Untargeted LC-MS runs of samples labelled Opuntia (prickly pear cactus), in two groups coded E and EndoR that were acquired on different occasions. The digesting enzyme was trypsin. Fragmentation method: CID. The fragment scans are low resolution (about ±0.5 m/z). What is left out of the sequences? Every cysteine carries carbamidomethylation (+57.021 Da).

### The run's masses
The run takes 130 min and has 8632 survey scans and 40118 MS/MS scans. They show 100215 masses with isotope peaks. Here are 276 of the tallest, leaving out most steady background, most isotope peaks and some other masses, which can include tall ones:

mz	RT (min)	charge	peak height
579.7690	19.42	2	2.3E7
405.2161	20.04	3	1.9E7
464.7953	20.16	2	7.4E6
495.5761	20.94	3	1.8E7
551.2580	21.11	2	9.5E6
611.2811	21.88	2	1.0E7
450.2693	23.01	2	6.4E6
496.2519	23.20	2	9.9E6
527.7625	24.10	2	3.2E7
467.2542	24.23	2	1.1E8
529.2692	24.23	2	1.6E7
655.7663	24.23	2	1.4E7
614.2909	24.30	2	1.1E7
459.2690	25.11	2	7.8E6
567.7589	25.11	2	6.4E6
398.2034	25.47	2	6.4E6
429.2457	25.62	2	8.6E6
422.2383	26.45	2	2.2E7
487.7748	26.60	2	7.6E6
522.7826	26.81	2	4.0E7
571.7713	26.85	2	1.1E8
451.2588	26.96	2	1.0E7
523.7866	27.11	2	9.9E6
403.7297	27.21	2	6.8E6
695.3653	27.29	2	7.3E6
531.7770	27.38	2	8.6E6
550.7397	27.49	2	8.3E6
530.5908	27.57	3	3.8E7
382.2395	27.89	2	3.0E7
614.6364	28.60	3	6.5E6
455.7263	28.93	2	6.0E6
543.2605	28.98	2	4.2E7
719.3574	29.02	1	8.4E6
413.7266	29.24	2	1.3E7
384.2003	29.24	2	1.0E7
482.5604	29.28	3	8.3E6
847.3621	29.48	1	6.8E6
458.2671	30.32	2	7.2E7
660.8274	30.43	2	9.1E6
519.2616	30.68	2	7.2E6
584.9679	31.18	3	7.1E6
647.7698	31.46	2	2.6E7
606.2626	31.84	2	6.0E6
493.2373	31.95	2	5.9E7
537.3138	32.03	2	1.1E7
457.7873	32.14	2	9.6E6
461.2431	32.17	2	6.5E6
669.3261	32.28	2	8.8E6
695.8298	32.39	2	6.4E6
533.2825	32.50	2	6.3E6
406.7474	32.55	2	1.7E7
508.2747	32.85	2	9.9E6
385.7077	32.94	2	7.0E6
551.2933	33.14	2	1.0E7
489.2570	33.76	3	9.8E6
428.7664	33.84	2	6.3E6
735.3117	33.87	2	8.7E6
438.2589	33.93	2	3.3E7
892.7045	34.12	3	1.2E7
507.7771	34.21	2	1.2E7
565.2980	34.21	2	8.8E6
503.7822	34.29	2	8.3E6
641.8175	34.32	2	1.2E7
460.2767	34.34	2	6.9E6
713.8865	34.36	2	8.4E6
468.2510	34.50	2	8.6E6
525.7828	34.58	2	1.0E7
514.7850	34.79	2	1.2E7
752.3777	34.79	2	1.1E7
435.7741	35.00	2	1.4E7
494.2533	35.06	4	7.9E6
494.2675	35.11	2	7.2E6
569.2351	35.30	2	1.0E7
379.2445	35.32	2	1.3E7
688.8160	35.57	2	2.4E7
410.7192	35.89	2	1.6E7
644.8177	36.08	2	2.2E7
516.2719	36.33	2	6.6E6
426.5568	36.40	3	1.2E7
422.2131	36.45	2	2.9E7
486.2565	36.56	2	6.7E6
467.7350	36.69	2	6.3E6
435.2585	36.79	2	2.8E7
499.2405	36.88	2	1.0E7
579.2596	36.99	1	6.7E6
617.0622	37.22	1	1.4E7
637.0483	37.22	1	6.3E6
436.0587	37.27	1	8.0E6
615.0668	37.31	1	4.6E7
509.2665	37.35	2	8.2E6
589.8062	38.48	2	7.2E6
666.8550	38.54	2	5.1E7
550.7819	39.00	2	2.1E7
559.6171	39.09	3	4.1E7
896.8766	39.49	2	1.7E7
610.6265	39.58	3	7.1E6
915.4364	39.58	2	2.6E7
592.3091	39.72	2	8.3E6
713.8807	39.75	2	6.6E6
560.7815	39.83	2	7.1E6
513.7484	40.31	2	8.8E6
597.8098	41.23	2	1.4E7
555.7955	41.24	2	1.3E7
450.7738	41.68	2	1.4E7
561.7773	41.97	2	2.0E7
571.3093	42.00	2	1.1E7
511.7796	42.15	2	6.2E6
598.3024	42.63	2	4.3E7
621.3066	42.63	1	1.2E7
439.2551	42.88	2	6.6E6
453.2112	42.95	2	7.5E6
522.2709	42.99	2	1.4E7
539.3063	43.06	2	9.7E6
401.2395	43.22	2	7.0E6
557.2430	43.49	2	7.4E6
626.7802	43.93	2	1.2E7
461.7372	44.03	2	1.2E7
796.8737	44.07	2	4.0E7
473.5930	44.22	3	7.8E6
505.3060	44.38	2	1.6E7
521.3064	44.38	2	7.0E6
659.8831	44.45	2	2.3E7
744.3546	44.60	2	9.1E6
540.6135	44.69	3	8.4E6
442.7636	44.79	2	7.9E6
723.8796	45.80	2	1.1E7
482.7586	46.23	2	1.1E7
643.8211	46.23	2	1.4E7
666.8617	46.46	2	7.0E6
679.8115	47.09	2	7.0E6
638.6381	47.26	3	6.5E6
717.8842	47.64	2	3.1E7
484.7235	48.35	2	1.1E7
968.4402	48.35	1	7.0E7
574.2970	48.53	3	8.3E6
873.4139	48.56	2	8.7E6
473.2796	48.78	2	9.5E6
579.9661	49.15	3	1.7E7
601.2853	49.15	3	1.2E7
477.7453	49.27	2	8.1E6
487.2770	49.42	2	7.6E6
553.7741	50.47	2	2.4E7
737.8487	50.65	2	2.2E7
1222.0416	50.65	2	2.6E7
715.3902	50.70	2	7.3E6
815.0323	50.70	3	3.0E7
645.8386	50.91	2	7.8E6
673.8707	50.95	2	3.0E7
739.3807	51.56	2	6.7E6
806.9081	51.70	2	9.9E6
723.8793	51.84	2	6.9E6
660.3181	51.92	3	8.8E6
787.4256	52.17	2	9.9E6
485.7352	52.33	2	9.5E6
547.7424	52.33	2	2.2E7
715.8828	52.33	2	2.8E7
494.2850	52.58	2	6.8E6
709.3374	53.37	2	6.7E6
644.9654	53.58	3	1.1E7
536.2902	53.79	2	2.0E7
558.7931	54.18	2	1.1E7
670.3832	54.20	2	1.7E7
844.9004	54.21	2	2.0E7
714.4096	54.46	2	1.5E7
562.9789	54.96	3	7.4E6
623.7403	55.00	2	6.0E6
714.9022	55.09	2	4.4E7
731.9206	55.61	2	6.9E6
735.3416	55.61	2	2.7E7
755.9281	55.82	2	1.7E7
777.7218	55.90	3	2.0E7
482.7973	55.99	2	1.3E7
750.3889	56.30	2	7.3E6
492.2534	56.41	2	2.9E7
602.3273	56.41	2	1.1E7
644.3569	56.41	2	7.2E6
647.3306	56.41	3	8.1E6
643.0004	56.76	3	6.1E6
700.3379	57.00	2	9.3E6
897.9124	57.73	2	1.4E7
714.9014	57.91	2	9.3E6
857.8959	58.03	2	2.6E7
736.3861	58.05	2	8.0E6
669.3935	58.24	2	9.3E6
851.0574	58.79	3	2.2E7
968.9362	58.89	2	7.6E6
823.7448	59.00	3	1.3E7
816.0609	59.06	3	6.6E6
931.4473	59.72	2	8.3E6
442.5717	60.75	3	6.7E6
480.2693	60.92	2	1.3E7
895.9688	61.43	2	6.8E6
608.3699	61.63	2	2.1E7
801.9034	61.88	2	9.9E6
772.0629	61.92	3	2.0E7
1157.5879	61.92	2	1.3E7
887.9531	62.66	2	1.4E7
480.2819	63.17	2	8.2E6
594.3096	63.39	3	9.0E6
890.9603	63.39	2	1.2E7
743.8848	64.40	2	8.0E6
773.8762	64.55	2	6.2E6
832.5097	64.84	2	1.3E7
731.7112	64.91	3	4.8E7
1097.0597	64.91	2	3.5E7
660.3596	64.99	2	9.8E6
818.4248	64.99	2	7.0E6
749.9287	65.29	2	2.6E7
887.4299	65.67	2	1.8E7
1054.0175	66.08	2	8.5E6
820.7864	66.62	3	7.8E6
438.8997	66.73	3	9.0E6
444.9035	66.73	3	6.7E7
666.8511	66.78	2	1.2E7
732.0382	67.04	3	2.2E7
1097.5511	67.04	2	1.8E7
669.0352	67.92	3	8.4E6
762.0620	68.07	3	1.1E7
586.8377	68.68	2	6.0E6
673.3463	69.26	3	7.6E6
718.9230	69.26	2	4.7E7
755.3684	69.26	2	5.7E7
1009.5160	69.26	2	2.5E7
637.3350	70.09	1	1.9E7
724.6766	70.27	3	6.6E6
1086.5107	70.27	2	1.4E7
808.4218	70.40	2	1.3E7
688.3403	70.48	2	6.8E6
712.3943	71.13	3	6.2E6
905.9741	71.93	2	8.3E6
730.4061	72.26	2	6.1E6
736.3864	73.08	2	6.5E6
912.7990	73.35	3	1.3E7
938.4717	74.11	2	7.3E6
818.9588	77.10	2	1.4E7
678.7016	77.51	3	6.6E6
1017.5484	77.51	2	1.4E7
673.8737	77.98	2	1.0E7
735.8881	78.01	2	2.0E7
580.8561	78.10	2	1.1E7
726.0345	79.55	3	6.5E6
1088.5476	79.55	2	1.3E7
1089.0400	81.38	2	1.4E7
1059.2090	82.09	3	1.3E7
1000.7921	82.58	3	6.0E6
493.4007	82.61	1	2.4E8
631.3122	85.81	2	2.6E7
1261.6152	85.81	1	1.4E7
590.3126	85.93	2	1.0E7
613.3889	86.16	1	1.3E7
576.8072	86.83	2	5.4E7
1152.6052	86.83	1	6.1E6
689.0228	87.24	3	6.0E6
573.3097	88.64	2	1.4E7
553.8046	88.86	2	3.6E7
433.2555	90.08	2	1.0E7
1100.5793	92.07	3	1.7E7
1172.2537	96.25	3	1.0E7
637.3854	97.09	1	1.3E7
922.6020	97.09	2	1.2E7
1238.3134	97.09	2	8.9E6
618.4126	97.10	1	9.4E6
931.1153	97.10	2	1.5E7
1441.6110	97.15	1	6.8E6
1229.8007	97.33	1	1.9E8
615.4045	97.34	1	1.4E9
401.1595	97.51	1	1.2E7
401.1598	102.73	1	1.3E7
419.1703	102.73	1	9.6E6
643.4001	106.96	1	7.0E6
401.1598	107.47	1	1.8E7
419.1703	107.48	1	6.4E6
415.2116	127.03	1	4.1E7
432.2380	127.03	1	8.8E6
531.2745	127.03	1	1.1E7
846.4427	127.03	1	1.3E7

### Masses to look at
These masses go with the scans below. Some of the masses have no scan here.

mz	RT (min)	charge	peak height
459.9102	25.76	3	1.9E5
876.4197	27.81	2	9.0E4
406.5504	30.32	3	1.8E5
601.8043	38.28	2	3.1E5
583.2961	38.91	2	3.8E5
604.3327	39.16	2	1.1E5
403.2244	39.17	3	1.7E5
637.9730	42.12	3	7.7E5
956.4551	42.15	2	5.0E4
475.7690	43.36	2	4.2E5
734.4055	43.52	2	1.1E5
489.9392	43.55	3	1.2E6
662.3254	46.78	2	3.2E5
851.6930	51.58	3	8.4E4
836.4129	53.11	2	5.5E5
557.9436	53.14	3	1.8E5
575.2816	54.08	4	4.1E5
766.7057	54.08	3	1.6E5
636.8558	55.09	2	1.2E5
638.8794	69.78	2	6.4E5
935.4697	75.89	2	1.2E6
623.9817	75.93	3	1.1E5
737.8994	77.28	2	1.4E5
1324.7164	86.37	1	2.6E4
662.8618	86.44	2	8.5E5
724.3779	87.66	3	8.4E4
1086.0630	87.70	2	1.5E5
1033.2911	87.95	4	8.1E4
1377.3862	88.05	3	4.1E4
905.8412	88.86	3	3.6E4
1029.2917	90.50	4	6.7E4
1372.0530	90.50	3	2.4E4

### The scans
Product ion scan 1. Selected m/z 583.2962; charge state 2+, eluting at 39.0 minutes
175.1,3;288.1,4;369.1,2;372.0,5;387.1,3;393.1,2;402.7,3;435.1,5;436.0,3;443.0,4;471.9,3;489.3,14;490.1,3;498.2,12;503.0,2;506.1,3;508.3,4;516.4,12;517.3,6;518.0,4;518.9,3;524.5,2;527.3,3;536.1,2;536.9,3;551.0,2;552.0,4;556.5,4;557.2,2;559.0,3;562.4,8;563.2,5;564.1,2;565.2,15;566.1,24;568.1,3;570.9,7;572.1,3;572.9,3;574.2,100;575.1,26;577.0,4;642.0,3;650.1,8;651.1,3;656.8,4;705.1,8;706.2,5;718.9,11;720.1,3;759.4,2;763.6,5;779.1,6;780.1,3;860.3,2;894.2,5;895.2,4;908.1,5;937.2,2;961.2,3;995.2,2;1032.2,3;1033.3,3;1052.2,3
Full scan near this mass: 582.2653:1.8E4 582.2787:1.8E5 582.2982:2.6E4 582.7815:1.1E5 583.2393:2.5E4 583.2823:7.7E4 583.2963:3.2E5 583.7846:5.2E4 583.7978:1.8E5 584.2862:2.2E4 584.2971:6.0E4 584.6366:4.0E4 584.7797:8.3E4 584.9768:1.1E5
Candidate: LGTDENTFIR
ID confidence: 0.99
Fragment ions: 288.1 y2+, 387.1 b4+, 435.1 y3+, 489.3 y8-H2O++, 498.2 y8++ or b5-H2O+, 536.1 y4+, 574.2 prec-H2O++, 650.1 y5+, 651.1 y5+ iso1, 860.3 b8-H2O+, 894.2 y7+, 895.2 y7+ iso1, 1052.2 y9+

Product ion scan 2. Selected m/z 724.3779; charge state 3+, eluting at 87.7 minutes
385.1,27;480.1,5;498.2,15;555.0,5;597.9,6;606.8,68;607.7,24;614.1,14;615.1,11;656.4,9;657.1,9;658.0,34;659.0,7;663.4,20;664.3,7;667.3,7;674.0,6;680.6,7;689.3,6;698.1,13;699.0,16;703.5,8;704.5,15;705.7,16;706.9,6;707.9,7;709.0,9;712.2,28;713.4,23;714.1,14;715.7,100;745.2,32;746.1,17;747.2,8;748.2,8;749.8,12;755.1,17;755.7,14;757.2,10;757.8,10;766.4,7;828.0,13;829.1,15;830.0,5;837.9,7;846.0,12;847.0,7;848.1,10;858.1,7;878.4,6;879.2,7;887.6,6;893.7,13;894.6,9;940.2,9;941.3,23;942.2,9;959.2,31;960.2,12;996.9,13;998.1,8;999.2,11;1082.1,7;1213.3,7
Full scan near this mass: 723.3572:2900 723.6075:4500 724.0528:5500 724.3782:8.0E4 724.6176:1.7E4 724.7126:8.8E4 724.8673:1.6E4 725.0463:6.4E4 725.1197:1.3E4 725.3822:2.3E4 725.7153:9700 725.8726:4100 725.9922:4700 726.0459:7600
Candidate: ESIDSSQVIPAWLSCLPIR
ID confidence: 0.90
Fragment ions: 385.1 y3+, 498.2 y4+, 606.8 y10++, 657.1 b12++, 658.0 y5+, 659.0 y5+ iso1, 663.4 y11++, 714.1 b13++, 745.2 y6+, 746.1 y6+ iso1, 757.2 b14++, 893.7 b16++, 941.3 b9-H2O+, 942.2 b9-H2O+ iso1, 959.2 b9+, 960.2 b9+ iso1

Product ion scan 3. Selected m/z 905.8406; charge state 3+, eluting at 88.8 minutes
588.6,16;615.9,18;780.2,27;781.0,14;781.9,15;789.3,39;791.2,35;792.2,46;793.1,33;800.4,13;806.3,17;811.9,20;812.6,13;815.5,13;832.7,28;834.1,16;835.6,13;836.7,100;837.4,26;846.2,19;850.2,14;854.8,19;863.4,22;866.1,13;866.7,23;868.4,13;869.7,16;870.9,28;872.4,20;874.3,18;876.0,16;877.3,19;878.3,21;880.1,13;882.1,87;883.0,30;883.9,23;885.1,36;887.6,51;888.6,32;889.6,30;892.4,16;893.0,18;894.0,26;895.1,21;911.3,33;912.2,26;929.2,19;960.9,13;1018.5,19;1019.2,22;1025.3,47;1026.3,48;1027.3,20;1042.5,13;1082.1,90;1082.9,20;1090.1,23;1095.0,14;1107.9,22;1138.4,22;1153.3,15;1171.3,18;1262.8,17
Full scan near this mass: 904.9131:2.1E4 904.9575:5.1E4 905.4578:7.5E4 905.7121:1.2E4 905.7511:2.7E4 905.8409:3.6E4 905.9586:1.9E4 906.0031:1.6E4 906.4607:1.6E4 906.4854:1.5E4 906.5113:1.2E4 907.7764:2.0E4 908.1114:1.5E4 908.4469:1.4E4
Candidate: ALFEIDQDKVFGLTINPVVLQSIR
ID confidence: 0.90
Fragment ions: 789.3 b14++, 800.4 b7-NH3+, 846.2 b15++, 911.3 y8+, 1171.3 b21++

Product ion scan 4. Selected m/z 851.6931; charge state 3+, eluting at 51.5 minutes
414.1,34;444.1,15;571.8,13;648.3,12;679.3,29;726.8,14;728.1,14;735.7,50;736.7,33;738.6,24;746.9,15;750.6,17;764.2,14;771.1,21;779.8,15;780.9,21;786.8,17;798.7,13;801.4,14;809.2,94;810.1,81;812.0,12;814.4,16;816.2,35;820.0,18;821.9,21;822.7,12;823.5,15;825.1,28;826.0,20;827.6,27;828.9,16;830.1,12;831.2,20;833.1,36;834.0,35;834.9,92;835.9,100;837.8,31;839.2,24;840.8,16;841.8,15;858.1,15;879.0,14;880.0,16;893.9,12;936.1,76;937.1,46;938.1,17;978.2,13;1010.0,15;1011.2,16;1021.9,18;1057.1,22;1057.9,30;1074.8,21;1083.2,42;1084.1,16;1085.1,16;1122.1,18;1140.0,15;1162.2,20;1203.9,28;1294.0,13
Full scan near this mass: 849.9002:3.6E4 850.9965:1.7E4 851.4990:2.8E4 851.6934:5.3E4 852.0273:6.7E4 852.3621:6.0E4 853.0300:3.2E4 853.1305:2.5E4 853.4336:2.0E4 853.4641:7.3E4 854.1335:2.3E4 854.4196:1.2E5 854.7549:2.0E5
Candidate: KEAPAGDDDDDLDLFGDETEEEK
ID confidence: 0.90
Fragment ions: 679.3 b13++, 735.7 b14++, 764.2 y6+, 809.2 b15++, 837.8 b16++, 936.1 y8+, 937.1 y8+ iso1, 1074.8 b20++, 1083.2 y9+, 1084.1 y9+ iso1

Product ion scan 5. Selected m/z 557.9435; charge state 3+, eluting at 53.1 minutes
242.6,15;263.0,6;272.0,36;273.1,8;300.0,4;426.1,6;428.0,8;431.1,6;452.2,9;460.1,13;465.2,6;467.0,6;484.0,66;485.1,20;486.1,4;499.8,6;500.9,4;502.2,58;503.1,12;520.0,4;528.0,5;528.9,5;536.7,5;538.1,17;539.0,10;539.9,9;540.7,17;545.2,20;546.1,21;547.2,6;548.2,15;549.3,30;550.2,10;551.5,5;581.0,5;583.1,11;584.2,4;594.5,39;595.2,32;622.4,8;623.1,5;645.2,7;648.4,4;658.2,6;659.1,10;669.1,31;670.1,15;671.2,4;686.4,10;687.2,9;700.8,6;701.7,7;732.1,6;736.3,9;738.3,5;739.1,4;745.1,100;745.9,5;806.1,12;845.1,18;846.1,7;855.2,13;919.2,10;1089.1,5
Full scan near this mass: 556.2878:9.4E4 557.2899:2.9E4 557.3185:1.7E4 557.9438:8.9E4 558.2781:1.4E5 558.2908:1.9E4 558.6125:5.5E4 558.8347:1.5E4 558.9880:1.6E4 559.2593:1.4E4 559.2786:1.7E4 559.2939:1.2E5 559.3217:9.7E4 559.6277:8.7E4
Candidate: AEVGAGALPYCVPDPR
ID confidence: 0.99
Fragment ions: 242.6 y4++, 272.0 y2+, 300.0 b3+, 428.0 b5+, 465.2 b10++, 484.0 y4+, 502.2 y8++, 538.1 b7-H2O+, 545.2 b11++, 583.1 y5+, 584.2 y5+ iso1, 595.2 b12++, 658.2 y12++, 669.1 b8+, 670.1 b8+ iso1, 700.8 b14++, 736.3 y14++

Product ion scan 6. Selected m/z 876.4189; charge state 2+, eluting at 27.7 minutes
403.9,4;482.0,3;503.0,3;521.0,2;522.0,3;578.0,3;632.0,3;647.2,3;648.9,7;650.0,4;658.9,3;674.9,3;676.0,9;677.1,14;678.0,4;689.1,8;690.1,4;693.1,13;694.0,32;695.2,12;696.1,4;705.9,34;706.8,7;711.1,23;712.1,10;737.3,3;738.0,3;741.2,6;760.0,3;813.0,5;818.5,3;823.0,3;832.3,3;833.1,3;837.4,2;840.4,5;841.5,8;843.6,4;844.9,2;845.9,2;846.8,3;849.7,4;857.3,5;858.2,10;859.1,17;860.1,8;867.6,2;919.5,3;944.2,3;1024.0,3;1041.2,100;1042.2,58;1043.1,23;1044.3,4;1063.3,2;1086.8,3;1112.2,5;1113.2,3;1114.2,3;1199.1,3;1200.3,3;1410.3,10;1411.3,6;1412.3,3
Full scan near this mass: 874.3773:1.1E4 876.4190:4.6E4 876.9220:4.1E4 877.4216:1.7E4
Candidate: VGNAPNSAPPSAGEVGGDR
ID confidence: 0.99
Fragment ions: 403.9 y4+, 503.0 y5+, 521.0 y11++, 632.0 y6+, 689.1 y7+, 690.1 y7+ iso1, 693.1 b8-H2O+, 694.0 b8-NH3+, 695.2 b8-NH3+ iso1, 705.9 y15++, 711.1 b8+, 712.1 b8+ iso1, 741.2 y16++, 760.0 y8+, 944.2 y10+, 1041.2 y11+, 1042.2 y11+ iso1, 1063.3 b12+, 1112.2 y12+, 1113.2 y12+ iso1, 1410.3 y15+, 1411.3 y15+ iso1

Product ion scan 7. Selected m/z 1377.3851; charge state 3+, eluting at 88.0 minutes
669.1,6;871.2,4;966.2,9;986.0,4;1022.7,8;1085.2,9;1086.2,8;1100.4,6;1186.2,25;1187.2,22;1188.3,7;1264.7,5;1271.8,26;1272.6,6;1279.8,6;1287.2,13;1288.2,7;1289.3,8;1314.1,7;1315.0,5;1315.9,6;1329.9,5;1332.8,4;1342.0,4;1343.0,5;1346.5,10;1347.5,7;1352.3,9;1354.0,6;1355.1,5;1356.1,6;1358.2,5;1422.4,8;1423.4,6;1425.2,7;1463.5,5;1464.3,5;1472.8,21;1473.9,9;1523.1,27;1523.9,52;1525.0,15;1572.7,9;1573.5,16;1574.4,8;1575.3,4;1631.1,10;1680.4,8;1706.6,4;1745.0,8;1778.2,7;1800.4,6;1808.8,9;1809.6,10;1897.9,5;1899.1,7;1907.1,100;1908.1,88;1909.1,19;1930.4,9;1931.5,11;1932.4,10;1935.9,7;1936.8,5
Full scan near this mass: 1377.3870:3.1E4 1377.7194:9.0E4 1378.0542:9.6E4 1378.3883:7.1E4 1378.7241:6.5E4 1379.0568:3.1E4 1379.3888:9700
Candidate: M[+15.9949]GIPVEEVDVPVVGGHAGITILPLFSQATPAANLSEEDLK
ID confidence: 0.90
Fragment ions: 871.2 b8+, 966.2 y18++, 986.0 b9+, 1022.7 y19++, 1085.2 b10+, 1100.4 b22++, 1186.2 y11+, 1187.2 y11+ iso1, 1271.8 y37+++, 1287.2 y12+, 1288.2 y12+ iso1, 1425.2 y28++, 1463.5 b29-H2O++, 1472.8 b29++, 1523.1 y30++, 1572.7 y31++, 1573.5 y15+, 1574.4 y15+ iso1, 1680.4 y33++, 1808.8 y35++, 1907.1 y37++, 1935.9 b38++

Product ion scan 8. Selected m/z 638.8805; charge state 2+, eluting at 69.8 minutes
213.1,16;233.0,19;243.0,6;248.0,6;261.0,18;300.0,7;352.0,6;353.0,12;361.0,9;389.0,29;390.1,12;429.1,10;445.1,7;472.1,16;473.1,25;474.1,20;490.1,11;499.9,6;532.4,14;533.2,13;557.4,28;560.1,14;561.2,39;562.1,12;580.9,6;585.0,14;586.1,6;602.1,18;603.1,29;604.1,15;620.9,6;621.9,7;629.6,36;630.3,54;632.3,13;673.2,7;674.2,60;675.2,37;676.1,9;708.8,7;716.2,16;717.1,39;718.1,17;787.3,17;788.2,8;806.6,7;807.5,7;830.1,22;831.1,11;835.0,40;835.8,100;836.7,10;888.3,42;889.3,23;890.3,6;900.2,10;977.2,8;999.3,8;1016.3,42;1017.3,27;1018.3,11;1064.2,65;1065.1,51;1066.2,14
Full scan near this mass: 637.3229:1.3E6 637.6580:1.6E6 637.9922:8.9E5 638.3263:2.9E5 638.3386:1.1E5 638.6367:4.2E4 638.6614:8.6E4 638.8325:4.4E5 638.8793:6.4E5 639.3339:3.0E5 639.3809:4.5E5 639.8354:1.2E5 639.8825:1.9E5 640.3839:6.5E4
Candidate: PYQTLISLITK
ID confidence: 0.99
Fragment ions: 233.0 a2+, 243.0 b2-H2O+, 248.0 y2+, 261.0 b2+, 361.0 y3+, 389.0 b3+, 445.1 y8++, 472.1 b4-H2O+, 473.1 b4-NH3+, 474.1 y4+, 490.1 b4+, 561.2 y5+, 562.1 y5+ iso1, 585.0 b5-H2O+, 603.1 b5+, 604.1 b5+ iso1, 629.6 prec-H2O++, 674.2 y6+, 716.2 b6+, 787.3 y7+, 788.2 y7+ iso1, 888.3 y8+, 889.3 y8+ iso1, 1016.3 y9+, 1017.3 y9+ iso1

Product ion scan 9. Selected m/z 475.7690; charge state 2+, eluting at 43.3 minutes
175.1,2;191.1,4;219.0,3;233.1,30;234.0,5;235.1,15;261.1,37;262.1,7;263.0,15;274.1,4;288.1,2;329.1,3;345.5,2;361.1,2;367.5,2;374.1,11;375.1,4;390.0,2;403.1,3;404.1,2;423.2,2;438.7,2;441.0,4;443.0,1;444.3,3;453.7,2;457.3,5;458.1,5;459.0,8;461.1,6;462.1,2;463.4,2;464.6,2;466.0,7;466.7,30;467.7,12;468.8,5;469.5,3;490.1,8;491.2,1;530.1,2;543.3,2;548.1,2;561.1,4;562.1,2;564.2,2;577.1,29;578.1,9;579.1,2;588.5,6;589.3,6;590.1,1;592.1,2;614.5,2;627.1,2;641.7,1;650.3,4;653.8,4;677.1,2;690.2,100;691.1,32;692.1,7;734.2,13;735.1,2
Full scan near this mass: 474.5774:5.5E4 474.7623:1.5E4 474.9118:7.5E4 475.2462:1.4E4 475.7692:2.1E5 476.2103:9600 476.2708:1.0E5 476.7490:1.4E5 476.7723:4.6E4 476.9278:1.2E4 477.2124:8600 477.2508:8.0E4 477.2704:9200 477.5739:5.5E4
Candidate: FLLSSEVR
ID confidence: 0.90
Also possible: FLSLSDLR, 0.05
More than one peptide fits the precursor and some of the fragments.
Fragment ions for the leading candidate: 175.1 y1+, 233.1 a2+, 261.1 b2+, 274.1 y2+, 345.5 y6++, 374.1 b3+, 375.1 b3+ iso1, 403.1 y3+, 461.1 b4+, 466.7 prec-H2O++, 490.1 y4+, 491.2 y4+ iso1, 577.1 y5+, 578.1 y5+ iso1, 690.2 y6+, 691.1 y6+ iso1

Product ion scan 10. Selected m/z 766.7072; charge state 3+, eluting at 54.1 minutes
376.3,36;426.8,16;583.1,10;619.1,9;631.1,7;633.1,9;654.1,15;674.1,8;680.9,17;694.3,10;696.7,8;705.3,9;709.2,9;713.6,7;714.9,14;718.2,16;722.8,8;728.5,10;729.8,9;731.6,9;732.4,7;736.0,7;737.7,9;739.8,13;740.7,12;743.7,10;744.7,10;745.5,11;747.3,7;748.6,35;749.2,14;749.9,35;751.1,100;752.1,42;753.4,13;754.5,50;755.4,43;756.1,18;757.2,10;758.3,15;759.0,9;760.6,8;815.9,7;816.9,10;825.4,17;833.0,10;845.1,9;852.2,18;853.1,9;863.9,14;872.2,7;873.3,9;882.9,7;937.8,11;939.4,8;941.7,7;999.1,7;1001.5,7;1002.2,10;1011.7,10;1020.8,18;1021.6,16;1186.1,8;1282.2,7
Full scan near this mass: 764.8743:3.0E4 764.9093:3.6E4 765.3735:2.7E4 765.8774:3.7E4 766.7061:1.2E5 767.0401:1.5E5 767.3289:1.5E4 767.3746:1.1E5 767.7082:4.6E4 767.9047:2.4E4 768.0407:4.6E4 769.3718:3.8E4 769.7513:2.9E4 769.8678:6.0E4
Candidate: EKYDLTTGDYLFTPAGDVHR
ID confidence: 0.99
Fragment ions: 376.3 y7++, 583.1 y5+, 631.1 b5-H2O+, 654.1 y6+, 749.9 b6+, 751.1 y7+, 752.1 y7+ iso1, 760.6 prec-H2O+++, 825.4 y15++, 852.2 y8+, 853.1 y8+ iso1, 939.4 y17++, 999.1 y9+, 1020.8 y18++

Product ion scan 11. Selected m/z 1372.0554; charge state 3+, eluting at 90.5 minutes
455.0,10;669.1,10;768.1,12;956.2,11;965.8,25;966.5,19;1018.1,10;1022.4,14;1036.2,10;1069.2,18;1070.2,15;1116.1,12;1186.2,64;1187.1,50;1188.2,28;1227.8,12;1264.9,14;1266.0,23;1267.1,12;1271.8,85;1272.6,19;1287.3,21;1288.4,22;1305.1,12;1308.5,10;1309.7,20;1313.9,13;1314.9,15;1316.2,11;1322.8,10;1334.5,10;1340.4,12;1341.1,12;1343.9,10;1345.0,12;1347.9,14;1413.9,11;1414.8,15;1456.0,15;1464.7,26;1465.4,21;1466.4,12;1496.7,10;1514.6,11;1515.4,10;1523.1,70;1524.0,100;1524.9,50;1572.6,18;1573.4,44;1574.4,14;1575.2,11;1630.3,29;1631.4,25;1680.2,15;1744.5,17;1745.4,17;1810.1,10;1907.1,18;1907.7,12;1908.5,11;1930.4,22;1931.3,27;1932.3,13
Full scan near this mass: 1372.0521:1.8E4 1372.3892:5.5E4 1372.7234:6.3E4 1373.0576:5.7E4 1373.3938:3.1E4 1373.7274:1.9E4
Against scan 7, the neutral mass is about 15.99 Da lighter. Recurring here: that scan's y15+, y18++, y19++, y30++, y31++, y33++, y37++ and y37+++. Moved by the same mass, divided by the ion's charge: scan 7's b10+ to 1069.2, b29++ to 1464.7.
Candidate: MGIPVEEVDVPVVGGHAGITILPLFSQATPAANLSEEDLK
ID confidence: 0.90
Fragment ions: 965.8 y18++, 1018.1 y9+, 1022.4 y19++, 1036.2 b21++, 1069.2 b10+, 1070.2 b10+ iso1, 1186.2 y11+ or y22++, 1271.8 y37+++, 1287.3 y12+, 1314.9 b26++, 1340.4 y13-H2O+, 1413.9 b28++, 1464.7 b29++, 1523.1 y30++, 1572.6 y31++, 1573.4 y15+, 1574.4 y15+ iso1, 1630.3 y32++, 1680.2 y33++, 1744.5 y34++, 1907.1 y37++

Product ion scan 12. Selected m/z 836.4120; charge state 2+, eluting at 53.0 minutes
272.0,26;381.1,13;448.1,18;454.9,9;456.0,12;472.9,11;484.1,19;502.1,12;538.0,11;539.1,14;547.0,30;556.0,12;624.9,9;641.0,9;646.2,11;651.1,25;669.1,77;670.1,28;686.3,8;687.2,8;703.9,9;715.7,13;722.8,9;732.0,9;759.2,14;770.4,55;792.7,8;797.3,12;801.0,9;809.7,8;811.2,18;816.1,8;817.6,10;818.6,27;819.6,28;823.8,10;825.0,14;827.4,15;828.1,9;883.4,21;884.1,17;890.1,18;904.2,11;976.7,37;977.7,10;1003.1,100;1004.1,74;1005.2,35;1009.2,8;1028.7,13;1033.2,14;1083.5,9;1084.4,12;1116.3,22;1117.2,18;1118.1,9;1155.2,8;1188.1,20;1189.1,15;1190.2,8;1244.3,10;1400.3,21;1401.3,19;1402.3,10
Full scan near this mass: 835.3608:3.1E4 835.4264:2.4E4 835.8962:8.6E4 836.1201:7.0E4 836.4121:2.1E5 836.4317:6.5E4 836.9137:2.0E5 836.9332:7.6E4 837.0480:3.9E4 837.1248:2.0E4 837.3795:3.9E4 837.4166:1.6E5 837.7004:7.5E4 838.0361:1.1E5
Same neutral mass as scan 5, in a different charge state and at about the same time. The peaks in common include scan 5's b8+, y2+, y4+ and y8++.
Candidate: AEVGAGALPYCVPDPR
ID confidence: 0.90
Fragment ions: 272.0 y2+, 484.1 y4+, 502.1 y8++, 538.0 b7-H2O+, 556.0 b7+, 651.1 b8-H2O+, 669.1 b8+, 670.1 b8+ iso1, 801.0 y15++, 827.4 prec-H2O++, 1003.1 y8+, 1004.1 y8+ iso1, 1116.3 y9+, 1117.2 y9+ iso1, 1244.3 y11+, 1400.3 b14+, 1401.3 b14+ iso1

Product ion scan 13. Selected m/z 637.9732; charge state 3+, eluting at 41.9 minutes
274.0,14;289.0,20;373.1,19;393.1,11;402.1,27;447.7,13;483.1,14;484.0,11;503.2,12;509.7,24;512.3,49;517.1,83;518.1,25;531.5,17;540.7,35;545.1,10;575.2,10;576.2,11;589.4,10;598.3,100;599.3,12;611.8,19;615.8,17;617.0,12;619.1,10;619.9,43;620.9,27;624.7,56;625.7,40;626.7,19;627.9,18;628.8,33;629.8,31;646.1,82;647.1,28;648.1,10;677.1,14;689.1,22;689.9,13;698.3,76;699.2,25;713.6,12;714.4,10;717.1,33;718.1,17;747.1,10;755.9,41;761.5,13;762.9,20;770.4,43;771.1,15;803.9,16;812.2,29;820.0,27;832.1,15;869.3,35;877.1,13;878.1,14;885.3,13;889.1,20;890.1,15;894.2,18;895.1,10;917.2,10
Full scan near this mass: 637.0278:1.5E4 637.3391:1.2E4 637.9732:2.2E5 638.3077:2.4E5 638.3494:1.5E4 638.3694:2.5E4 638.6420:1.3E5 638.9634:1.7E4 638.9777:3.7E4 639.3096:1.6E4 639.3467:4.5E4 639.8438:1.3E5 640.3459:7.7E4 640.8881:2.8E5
Candidate: TGDVITHVAEGDAEDINR
ID confidence: 0.99
Fragment ions: 274.0 b3+, 289.0 y2+, 373.1 b4+, 402.1 y3+, 447.7 b9++, 509.7 y9++, 512.3 b10++, 517.1 y4+, 518.1 y4+ iso1, 540.7 b11++, 545.1 y10++, 598.3 b12++, 624.7 b13-H2O++, 646.1 y5+, 647.1 y5+ iso1, 698.3 b14++, 713.6 y13++, 717.1 y6+, 718.1 y6+ iso1, 755.9 b15++, 770.4 y14++, 812.2 b16++, 820.0 y15++, 832.1 y7+, 869.3 b17++, 877.1 y16++, 889.1 y8+, 894.2 b9+, 895.1 b9+ iso1

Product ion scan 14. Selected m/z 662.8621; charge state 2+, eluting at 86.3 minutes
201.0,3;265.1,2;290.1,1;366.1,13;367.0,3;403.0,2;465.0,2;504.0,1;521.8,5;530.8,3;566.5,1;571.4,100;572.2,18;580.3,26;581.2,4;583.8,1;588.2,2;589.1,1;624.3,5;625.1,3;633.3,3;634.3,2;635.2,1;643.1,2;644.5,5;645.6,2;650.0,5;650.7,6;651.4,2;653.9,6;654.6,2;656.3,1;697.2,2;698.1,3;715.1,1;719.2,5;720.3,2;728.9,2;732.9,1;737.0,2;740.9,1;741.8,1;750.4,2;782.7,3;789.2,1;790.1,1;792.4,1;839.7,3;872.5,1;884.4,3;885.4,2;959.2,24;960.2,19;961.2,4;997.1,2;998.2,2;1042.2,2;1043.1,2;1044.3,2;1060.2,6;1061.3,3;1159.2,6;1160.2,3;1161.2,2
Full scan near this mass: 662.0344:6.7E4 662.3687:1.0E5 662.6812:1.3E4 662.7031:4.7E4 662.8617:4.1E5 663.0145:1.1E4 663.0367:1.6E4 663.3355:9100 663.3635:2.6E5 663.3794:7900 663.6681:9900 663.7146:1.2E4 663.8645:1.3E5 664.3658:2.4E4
Candidate: TLLFGEQAVTVF
ID confidence: 0.99
Fragment ions: 265.1 y2+, 366.1 y3+, 367.0 y3+ iso1, 465.0 y4+, 643.1 b6-H2O+, 959.2 b9+, 960.2 b9+ iso1, 1060.2 b10+, 1061.3 b10+ iso1

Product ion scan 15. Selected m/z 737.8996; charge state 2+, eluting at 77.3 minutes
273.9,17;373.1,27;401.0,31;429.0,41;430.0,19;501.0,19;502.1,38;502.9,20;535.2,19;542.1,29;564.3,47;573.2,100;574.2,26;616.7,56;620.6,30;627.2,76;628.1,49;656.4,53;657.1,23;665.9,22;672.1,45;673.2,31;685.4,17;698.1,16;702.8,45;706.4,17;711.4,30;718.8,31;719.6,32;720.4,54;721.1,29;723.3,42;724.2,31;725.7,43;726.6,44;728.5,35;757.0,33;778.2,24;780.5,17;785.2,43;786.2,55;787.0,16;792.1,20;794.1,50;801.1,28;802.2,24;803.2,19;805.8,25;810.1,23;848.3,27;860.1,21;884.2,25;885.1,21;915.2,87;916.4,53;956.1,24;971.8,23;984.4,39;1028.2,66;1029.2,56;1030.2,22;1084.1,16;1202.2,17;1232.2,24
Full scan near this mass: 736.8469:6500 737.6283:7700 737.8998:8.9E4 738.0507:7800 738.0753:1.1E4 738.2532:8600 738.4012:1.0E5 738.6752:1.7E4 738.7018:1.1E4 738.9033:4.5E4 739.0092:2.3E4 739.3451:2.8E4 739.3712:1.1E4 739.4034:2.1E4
Candidate: EIGFLNEVAEVVR
ID confidence: 0.90
Also possible: ELGFLNEVAEVVR, 0.10
Leucine and isoleucine cannot be told apart here.
Fragment ions for the leading candidate: 273.9 y2+, 373.1 y3+, 401.0 y7++, 429.0 b4-H2O+, 502.1 y4+, 542.1 b5-H2O+, 573.2 y5+, 574.2 y5+ iso1, 616.7 y11++, 657.1 b6-NH3+, 672.1 y6+, 728.5 prec-H2O++, 785.2 b7-H2O+, 884.2 b8-H2O+, 915.2 y8+, 916.4 y8+ iso1, 1028.2 y9+

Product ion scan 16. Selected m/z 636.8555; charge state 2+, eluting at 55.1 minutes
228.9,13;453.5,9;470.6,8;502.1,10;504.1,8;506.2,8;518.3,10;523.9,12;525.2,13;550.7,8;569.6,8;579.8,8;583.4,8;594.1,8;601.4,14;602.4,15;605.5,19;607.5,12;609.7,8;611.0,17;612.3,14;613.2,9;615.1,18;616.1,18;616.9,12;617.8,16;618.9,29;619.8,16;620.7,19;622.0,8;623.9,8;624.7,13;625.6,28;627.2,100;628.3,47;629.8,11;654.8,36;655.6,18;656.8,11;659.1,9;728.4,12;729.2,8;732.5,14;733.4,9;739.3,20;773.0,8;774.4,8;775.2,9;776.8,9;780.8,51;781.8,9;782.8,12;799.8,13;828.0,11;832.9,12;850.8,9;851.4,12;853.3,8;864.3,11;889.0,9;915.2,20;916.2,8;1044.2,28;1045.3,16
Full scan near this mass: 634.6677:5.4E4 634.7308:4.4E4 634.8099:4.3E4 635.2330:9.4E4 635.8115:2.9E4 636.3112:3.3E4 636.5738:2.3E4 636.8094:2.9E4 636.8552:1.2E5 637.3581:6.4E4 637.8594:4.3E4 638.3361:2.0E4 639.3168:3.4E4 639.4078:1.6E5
Candidate: VEESGLDVALLK
ID confidence: 0.90
Fragment ions: 228.9 b2+, 502.1 b5+, 525.2 y5-H2O+, 615.1 b6+, 915.2 y9+, 916.2 y9+ iso1, 1044.2 y10+, 1045.3 y10+ iso1

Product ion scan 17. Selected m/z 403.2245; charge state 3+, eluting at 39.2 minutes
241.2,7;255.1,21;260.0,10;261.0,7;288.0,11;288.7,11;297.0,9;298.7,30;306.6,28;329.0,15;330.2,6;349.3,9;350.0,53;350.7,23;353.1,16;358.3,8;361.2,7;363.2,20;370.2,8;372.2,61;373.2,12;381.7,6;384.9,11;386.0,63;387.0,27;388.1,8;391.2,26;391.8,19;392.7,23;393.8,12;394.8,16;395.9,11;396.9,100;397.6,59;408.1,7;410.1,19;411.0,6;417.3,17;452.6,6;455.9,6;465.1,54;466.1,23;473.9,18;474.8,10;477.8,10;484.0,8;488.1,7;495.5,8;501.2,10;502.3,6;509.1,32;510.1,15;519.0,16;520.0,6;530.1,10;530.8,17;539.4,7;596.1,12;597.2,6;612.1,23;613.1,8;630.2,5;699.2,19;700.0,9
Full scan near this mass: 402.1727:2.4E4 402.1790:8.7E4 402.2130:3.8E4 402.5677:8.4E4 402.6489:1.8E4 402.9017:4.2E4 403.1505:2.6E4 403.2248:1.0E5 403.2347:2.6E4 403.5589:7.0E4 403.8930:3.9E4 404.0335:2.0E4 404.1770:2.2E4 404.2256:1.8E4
Candidate: RPVGVSFGFGGK
ID confidence: 0.99
Fragment ions: 255.1 b5++, 298.7 b6++, 306.6 y6++, 350.0 y7++, 353.1 b3+, 372.2 b7++, 408.1 y4+, 410.1 b4+, 411.0 b4+ iso1, 465.1 y5+, 466.1 y5+ iso1, 477.8 y10++, 509.1 b5+, 510.1 b5+ iso1, 596.1 b6+, 597.2 b6+ iso1, 612.1 y6+, 613.1 y6+ iso1, 699.2 y7+, 700.0 y7+ iso1

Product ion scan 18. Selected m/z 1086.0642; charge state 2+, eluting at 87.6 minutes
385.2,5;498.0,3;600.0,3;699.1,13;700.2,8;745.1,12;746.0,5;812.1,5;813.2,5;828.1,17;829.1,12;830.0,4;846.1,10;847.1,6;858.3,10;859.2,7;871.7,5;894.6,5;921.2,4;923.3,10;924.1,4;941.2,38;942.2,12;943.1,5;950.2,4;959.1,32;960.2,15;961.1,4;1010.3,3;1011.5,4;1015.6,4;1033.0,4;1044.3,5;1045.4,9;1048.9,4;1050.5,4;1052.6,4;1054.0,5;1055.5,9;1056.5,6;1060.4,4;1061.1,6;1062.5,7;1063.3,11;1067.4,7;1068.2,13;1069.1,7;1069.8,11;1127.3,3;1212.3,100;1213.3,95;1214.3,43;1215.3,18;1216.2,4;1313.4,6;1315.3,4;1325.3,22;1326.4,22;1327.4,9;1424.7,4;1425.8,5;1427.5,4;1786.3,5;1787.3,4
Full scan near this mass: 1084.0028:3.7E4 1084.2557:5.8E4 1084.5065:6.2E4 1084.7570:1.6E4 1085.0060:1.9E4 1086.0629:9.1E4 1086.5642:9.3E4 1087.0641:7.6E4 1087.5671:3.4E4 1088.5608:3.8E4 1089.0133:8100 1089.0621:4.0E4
Same neutral mass as scan 2, in a different charge state and at about the same time. Recurring here: scan 2's b9+, y3+, y4+ and y6+.
Candidate: ESIDSSQVIPAWLSCLPIR
ID confidence: 0.99
Fragment ions: 385.2 y3+, 498.0 y4+, 745.1 y6+, 746.0 y6+ iso1, 828.1 b8-H2O+, 846.1 b8+, 847.1 b8+ iso1, 858.3 y7+, 859.2 y7+ iso1, 921.2 y16++, 941.2 b9-H2O+, 959.1 b9+, 960.2 b9+ iso1, 1044.3 y8+, 1127.3 b11+, 1212.3 y10+, 1213.3 y10+ iso1, 1313.4 b12+, 1325.3 y11+, 1326.4 y11+ iso1, 1424.7 y12+

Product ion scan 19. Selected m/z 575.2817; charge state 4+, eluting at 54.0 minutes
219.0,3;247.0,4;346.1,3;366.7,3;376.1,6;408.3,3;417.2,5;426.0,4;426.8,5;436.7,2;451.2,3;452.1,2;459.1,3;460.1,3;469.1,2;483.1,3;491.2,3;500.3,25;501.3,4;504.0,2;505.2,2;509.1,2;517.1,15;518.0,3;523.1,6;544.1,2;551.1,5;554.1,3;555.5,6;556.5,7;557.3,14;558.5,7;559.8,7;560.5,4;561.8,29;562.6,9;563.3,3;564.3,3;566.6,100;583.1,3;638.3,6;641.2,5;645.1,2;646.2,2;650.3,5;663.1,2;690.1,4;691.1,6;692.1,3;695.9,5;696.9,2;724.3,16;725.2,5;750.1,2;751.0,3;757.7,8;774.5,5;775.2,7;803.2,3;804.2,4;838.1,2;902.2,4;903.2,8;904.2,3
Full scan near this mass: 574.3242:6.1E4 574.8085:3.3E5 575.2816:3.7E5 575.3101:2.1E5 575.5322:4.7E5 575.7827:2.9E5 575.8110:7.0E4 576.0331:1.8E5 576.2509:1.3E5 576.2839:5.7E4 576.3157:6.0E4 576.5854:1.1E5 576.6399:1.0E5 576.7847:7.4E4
Candidate: EKYDLTTGDYLFTPAGDVHR
ID confidence: 0.99
Fragment ions: 500.3 y9++, 517.1 y14+++, 557.3 y10++, 724.3 y13++ or b12++

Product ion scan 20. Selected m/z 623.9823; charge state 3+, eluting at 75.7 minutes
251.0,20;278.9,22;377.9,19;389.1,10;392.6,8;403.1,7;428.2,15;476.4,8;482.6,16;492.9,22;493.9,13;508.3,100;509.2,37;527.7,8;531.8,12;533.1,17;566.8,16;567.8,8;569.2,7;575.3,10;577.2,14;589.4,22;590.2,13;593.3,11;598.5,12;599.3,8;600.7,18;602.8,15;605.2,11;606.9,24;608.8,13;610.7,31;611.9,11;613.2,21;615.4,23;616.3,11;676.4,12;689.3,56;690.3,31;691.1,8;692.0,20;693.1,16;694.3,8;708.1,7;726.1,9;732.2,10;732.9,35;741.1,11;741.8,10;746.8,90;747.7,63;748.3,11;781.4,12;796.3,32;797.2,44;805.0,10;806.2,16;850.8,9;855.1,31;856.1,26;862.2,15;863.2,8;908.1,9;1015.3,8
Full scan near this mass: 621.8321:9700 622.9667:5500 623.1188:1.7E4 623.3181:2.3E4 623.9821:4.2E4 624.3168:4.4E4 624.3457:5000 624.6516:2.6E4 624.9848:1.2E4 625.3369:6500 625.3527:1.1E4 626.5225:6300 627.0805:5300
Candidate: DYVDPPPAPLLDMGELK
ID confidence: 0.99
Fragment ions: 251.0 a2+, 278.9 b2+, 377.9 b3+, 389.1 y3+, 403.1 y7++, 428.2 b8++, 476.4 b9++, 492.9 b4+, 508.3 y9++, 533.1 b10++, 577.2 y5+, 689.3 y13++, 692.0 y6+, 732.2 b14-H2O++, 741.1 b14++, 746.8 y14++, 796.3 y15++, 855.1 b8+, 862.2 b16++, 1015.3 y9+

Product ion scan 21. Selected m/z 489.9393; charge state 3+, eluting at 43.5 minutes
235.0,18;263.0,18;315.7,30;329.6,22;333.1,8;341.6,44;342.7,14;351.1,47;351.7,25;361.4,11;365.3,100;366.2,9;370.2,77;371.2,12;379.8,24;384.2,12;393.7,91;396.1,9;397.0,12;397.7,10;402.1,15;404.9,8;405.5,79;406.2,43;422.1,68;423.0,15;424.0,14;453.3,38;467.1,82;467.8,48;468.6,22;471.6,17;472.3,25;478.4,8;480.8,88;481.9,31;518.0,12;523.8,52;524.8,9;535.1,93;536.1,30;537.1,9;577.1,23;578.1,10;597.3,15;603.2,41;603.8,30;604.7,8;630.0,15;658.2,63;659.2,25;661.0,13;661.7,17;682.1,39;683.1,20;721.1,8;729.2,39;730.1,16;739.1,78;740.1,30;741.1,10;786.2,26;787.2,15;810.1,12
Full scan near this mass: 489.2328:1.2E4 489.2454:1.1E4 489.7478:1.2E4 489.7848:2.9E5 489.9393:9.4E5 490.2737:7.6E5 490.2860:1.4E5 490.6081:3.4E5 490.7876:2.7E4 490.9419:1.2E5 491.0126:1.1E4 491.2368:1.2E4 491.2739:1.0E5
Candidate: YVKPAVAGFLM[+15.9949]QK
ID confidence: 0.99
Fragment ions: 263.0 b2+, 329.6 b6++, 341.6 y5++, 365.3 b7++, 370.2 y6++, 393.7 b8++, 404.9 y3-NH3+, 405.5 y7++, 422.1 y3+, 423.0 y3+ iso1, 467.1 b9++, 518.0 y4-NH3+, 523.8 b10++, 535.1 y4+, 536.1 y4+ iso1, 597.3 b11++, 603.2 y11++, 658.2 b6+, 659.2 b6+ iso1, 682.1 y5+, 683.1 y5+ iso1, 729.2 b7+, 730.1 b7+ iso1, 739.1 y6+, 740.1 y6+ iso1, 786.2 b8+, 787.2 b8+ iso1, 810.1 y7+

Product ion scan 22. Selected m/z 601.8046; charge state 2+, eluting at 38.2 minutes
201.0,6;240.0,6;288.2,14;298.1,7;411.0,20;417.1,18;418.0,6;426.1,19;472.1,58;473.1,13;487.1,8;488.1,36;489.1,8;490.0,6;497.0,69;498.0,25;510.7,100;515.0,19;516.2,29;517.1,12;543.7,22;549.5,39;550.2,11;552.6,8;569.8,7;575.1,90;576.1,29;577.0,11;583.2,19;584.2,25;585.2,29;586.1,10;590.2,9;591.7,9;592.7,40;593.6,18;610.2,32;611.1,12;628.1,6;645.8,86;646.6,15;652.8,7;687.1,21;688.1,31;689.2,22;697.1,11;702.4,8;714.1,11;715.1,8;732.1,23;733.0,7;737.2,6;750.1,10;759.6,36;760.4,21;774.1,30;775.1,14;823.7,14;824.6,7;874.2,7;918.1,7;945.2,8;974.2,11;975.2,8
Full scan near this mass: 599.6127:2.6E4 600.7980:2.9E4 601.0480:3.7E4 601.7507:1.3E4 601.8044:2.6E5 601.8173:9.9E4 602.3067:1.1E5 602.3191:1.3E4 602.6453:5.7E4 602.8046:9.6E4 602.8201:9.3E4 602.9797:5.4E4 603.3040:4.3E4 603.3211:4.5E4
Candidate: EQADALSAELR
ID confidence: 0.99
Fragment ions: 240.0 b2-H2O+, 288.2 y2+ or y5++, 417.1 y3+, 418.0 y3+ iso1, 426.1 b4-H2O+, 488.1 y4+, 489.1 y4+ iso1, 497.0 b5-H2O+, 515.0 b5+, 575.1 y5+, 576.1 y5+ iso1, 592.7 prec-H2O++, 610.2 b6-H2O+, 628.1 b6+, 688.1 y6+, 697.1 b7-H2O+, 759.6 y7+, 760.4 y7+ iso1, 874.2 y8+, 945.2 y9+

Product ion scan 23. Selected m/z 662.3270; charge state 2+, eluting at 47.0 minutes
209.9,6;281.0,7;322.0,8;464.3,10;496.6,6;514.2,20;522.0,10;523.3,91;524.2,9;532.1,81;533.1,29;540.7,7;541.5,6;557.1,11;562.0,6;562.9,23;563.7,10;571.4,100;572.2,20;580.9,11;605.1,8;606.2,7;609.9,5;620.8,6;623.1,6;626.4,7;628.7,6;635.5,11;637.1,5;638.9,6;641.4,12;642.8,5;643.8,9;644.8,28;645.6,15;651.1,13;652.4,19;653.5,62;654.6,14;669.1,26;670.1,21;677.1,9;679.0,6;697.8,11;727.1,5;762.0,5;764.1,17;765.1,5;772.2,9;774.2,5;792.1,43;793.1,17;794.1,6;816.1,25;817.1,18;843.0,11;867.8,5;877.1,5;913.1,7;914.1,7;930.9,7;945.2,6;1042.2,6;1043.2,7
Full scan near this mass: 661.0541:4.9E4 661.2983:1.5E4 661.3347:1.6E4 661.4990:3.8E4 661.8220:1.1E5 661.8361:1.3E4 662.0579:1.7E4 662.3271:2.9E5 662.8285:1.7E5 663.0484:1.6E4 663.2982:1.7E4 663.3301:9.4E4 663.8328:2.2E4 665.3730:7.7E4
Candidate: YDTQFHPLFR
ID confidence: 0.99
Fragment ions: 322.0 y2+, 514.2 y4-H2O+ or y8-H2O++, 523.3 y8++, 532.1 y4+, 533.1 y4+ iso1, 580.9 y9++, 637.1 b5-H2O+, 653.5 prec-H2O++, 669.1 y5+, 764.1 a6+, 774.2 b6-H2O+, 792.1 b6+, 793.1 b6+ iso1, 816.1 y6+

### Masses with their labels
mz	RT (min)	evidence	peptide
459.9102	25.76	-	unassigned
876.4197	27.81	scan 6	VGNAPNSAPPSAGEVGGDR
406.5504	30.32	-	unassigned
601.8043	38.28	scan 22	EQADALSAELR
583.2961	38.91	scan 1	LGTDENTFIR
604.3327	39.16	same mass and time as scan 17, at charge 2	RPVGVSFGFGGK
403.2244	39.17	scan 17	RPVGVSFGFGGK
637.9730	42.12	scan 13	TGDVITHVAEGDAEDINR
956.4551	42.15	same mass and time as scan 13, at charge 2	TGDVITHVAEGDAEDINR
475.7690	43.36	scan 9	FLLSSEVR
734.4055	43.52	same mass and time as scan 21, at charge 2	YVKPAVAGFLM[+15.9949]QK
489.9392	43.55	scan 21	YVKPAVAGFLM[+15.9949]QK
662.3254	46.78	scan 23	YDTQFHPLFR
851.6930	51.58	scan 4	KEAPAGDDDDDLDLFGDETEEEK
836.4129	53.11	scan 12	AEVGAGALPYCVPDPR
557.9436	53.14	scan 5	AEVGAGALPYCVPDPR
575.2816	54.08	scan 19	EKYDLTTGDYLFTPAGDVHR
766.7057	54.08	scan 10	EKYDLTTGDYLFTPAGDVHR
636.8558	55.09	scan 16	VEESGLDVALLK
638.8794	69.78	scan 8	PYQTLISLITK
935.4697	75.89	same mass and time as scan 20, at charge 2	DYVDPPPAPLLDMGELK
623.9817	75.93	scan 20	DYVDPPPAPLLDMGELK
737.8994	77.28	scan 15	EIGFLNEVAEVVR
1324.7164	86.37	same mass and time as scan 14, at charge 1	TLLFGEQAVTVF
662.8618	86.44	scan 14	TLLFGEQAVTVF
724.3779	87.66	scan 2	ESIDSSQVIPAWLSCLPIR
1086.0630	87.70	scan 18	ESIDSSQVIPAWLSCLPIR
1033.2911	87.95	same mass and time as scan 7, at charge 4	M[+15.9949]GIPVEEVDVPVVGGHAGITILPLFSQATPAANLSEEDLK
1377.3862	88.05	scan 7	M[+15.9949]GIPVEEVDVPVVGGHAGITILPLFSQATPAANLSEEDLK
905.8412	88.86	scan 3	ALFEIDQDKVFGLTINPVVLQSIR
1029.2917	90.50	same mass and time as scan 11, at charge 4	MGIPVEEVDVPVVGGHAGITILPLFSQATPAANLSEEDLK
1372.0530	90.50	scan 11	MGIPVEEVDVPVVGGHAGITILPLFSQATPAANLSEEDLK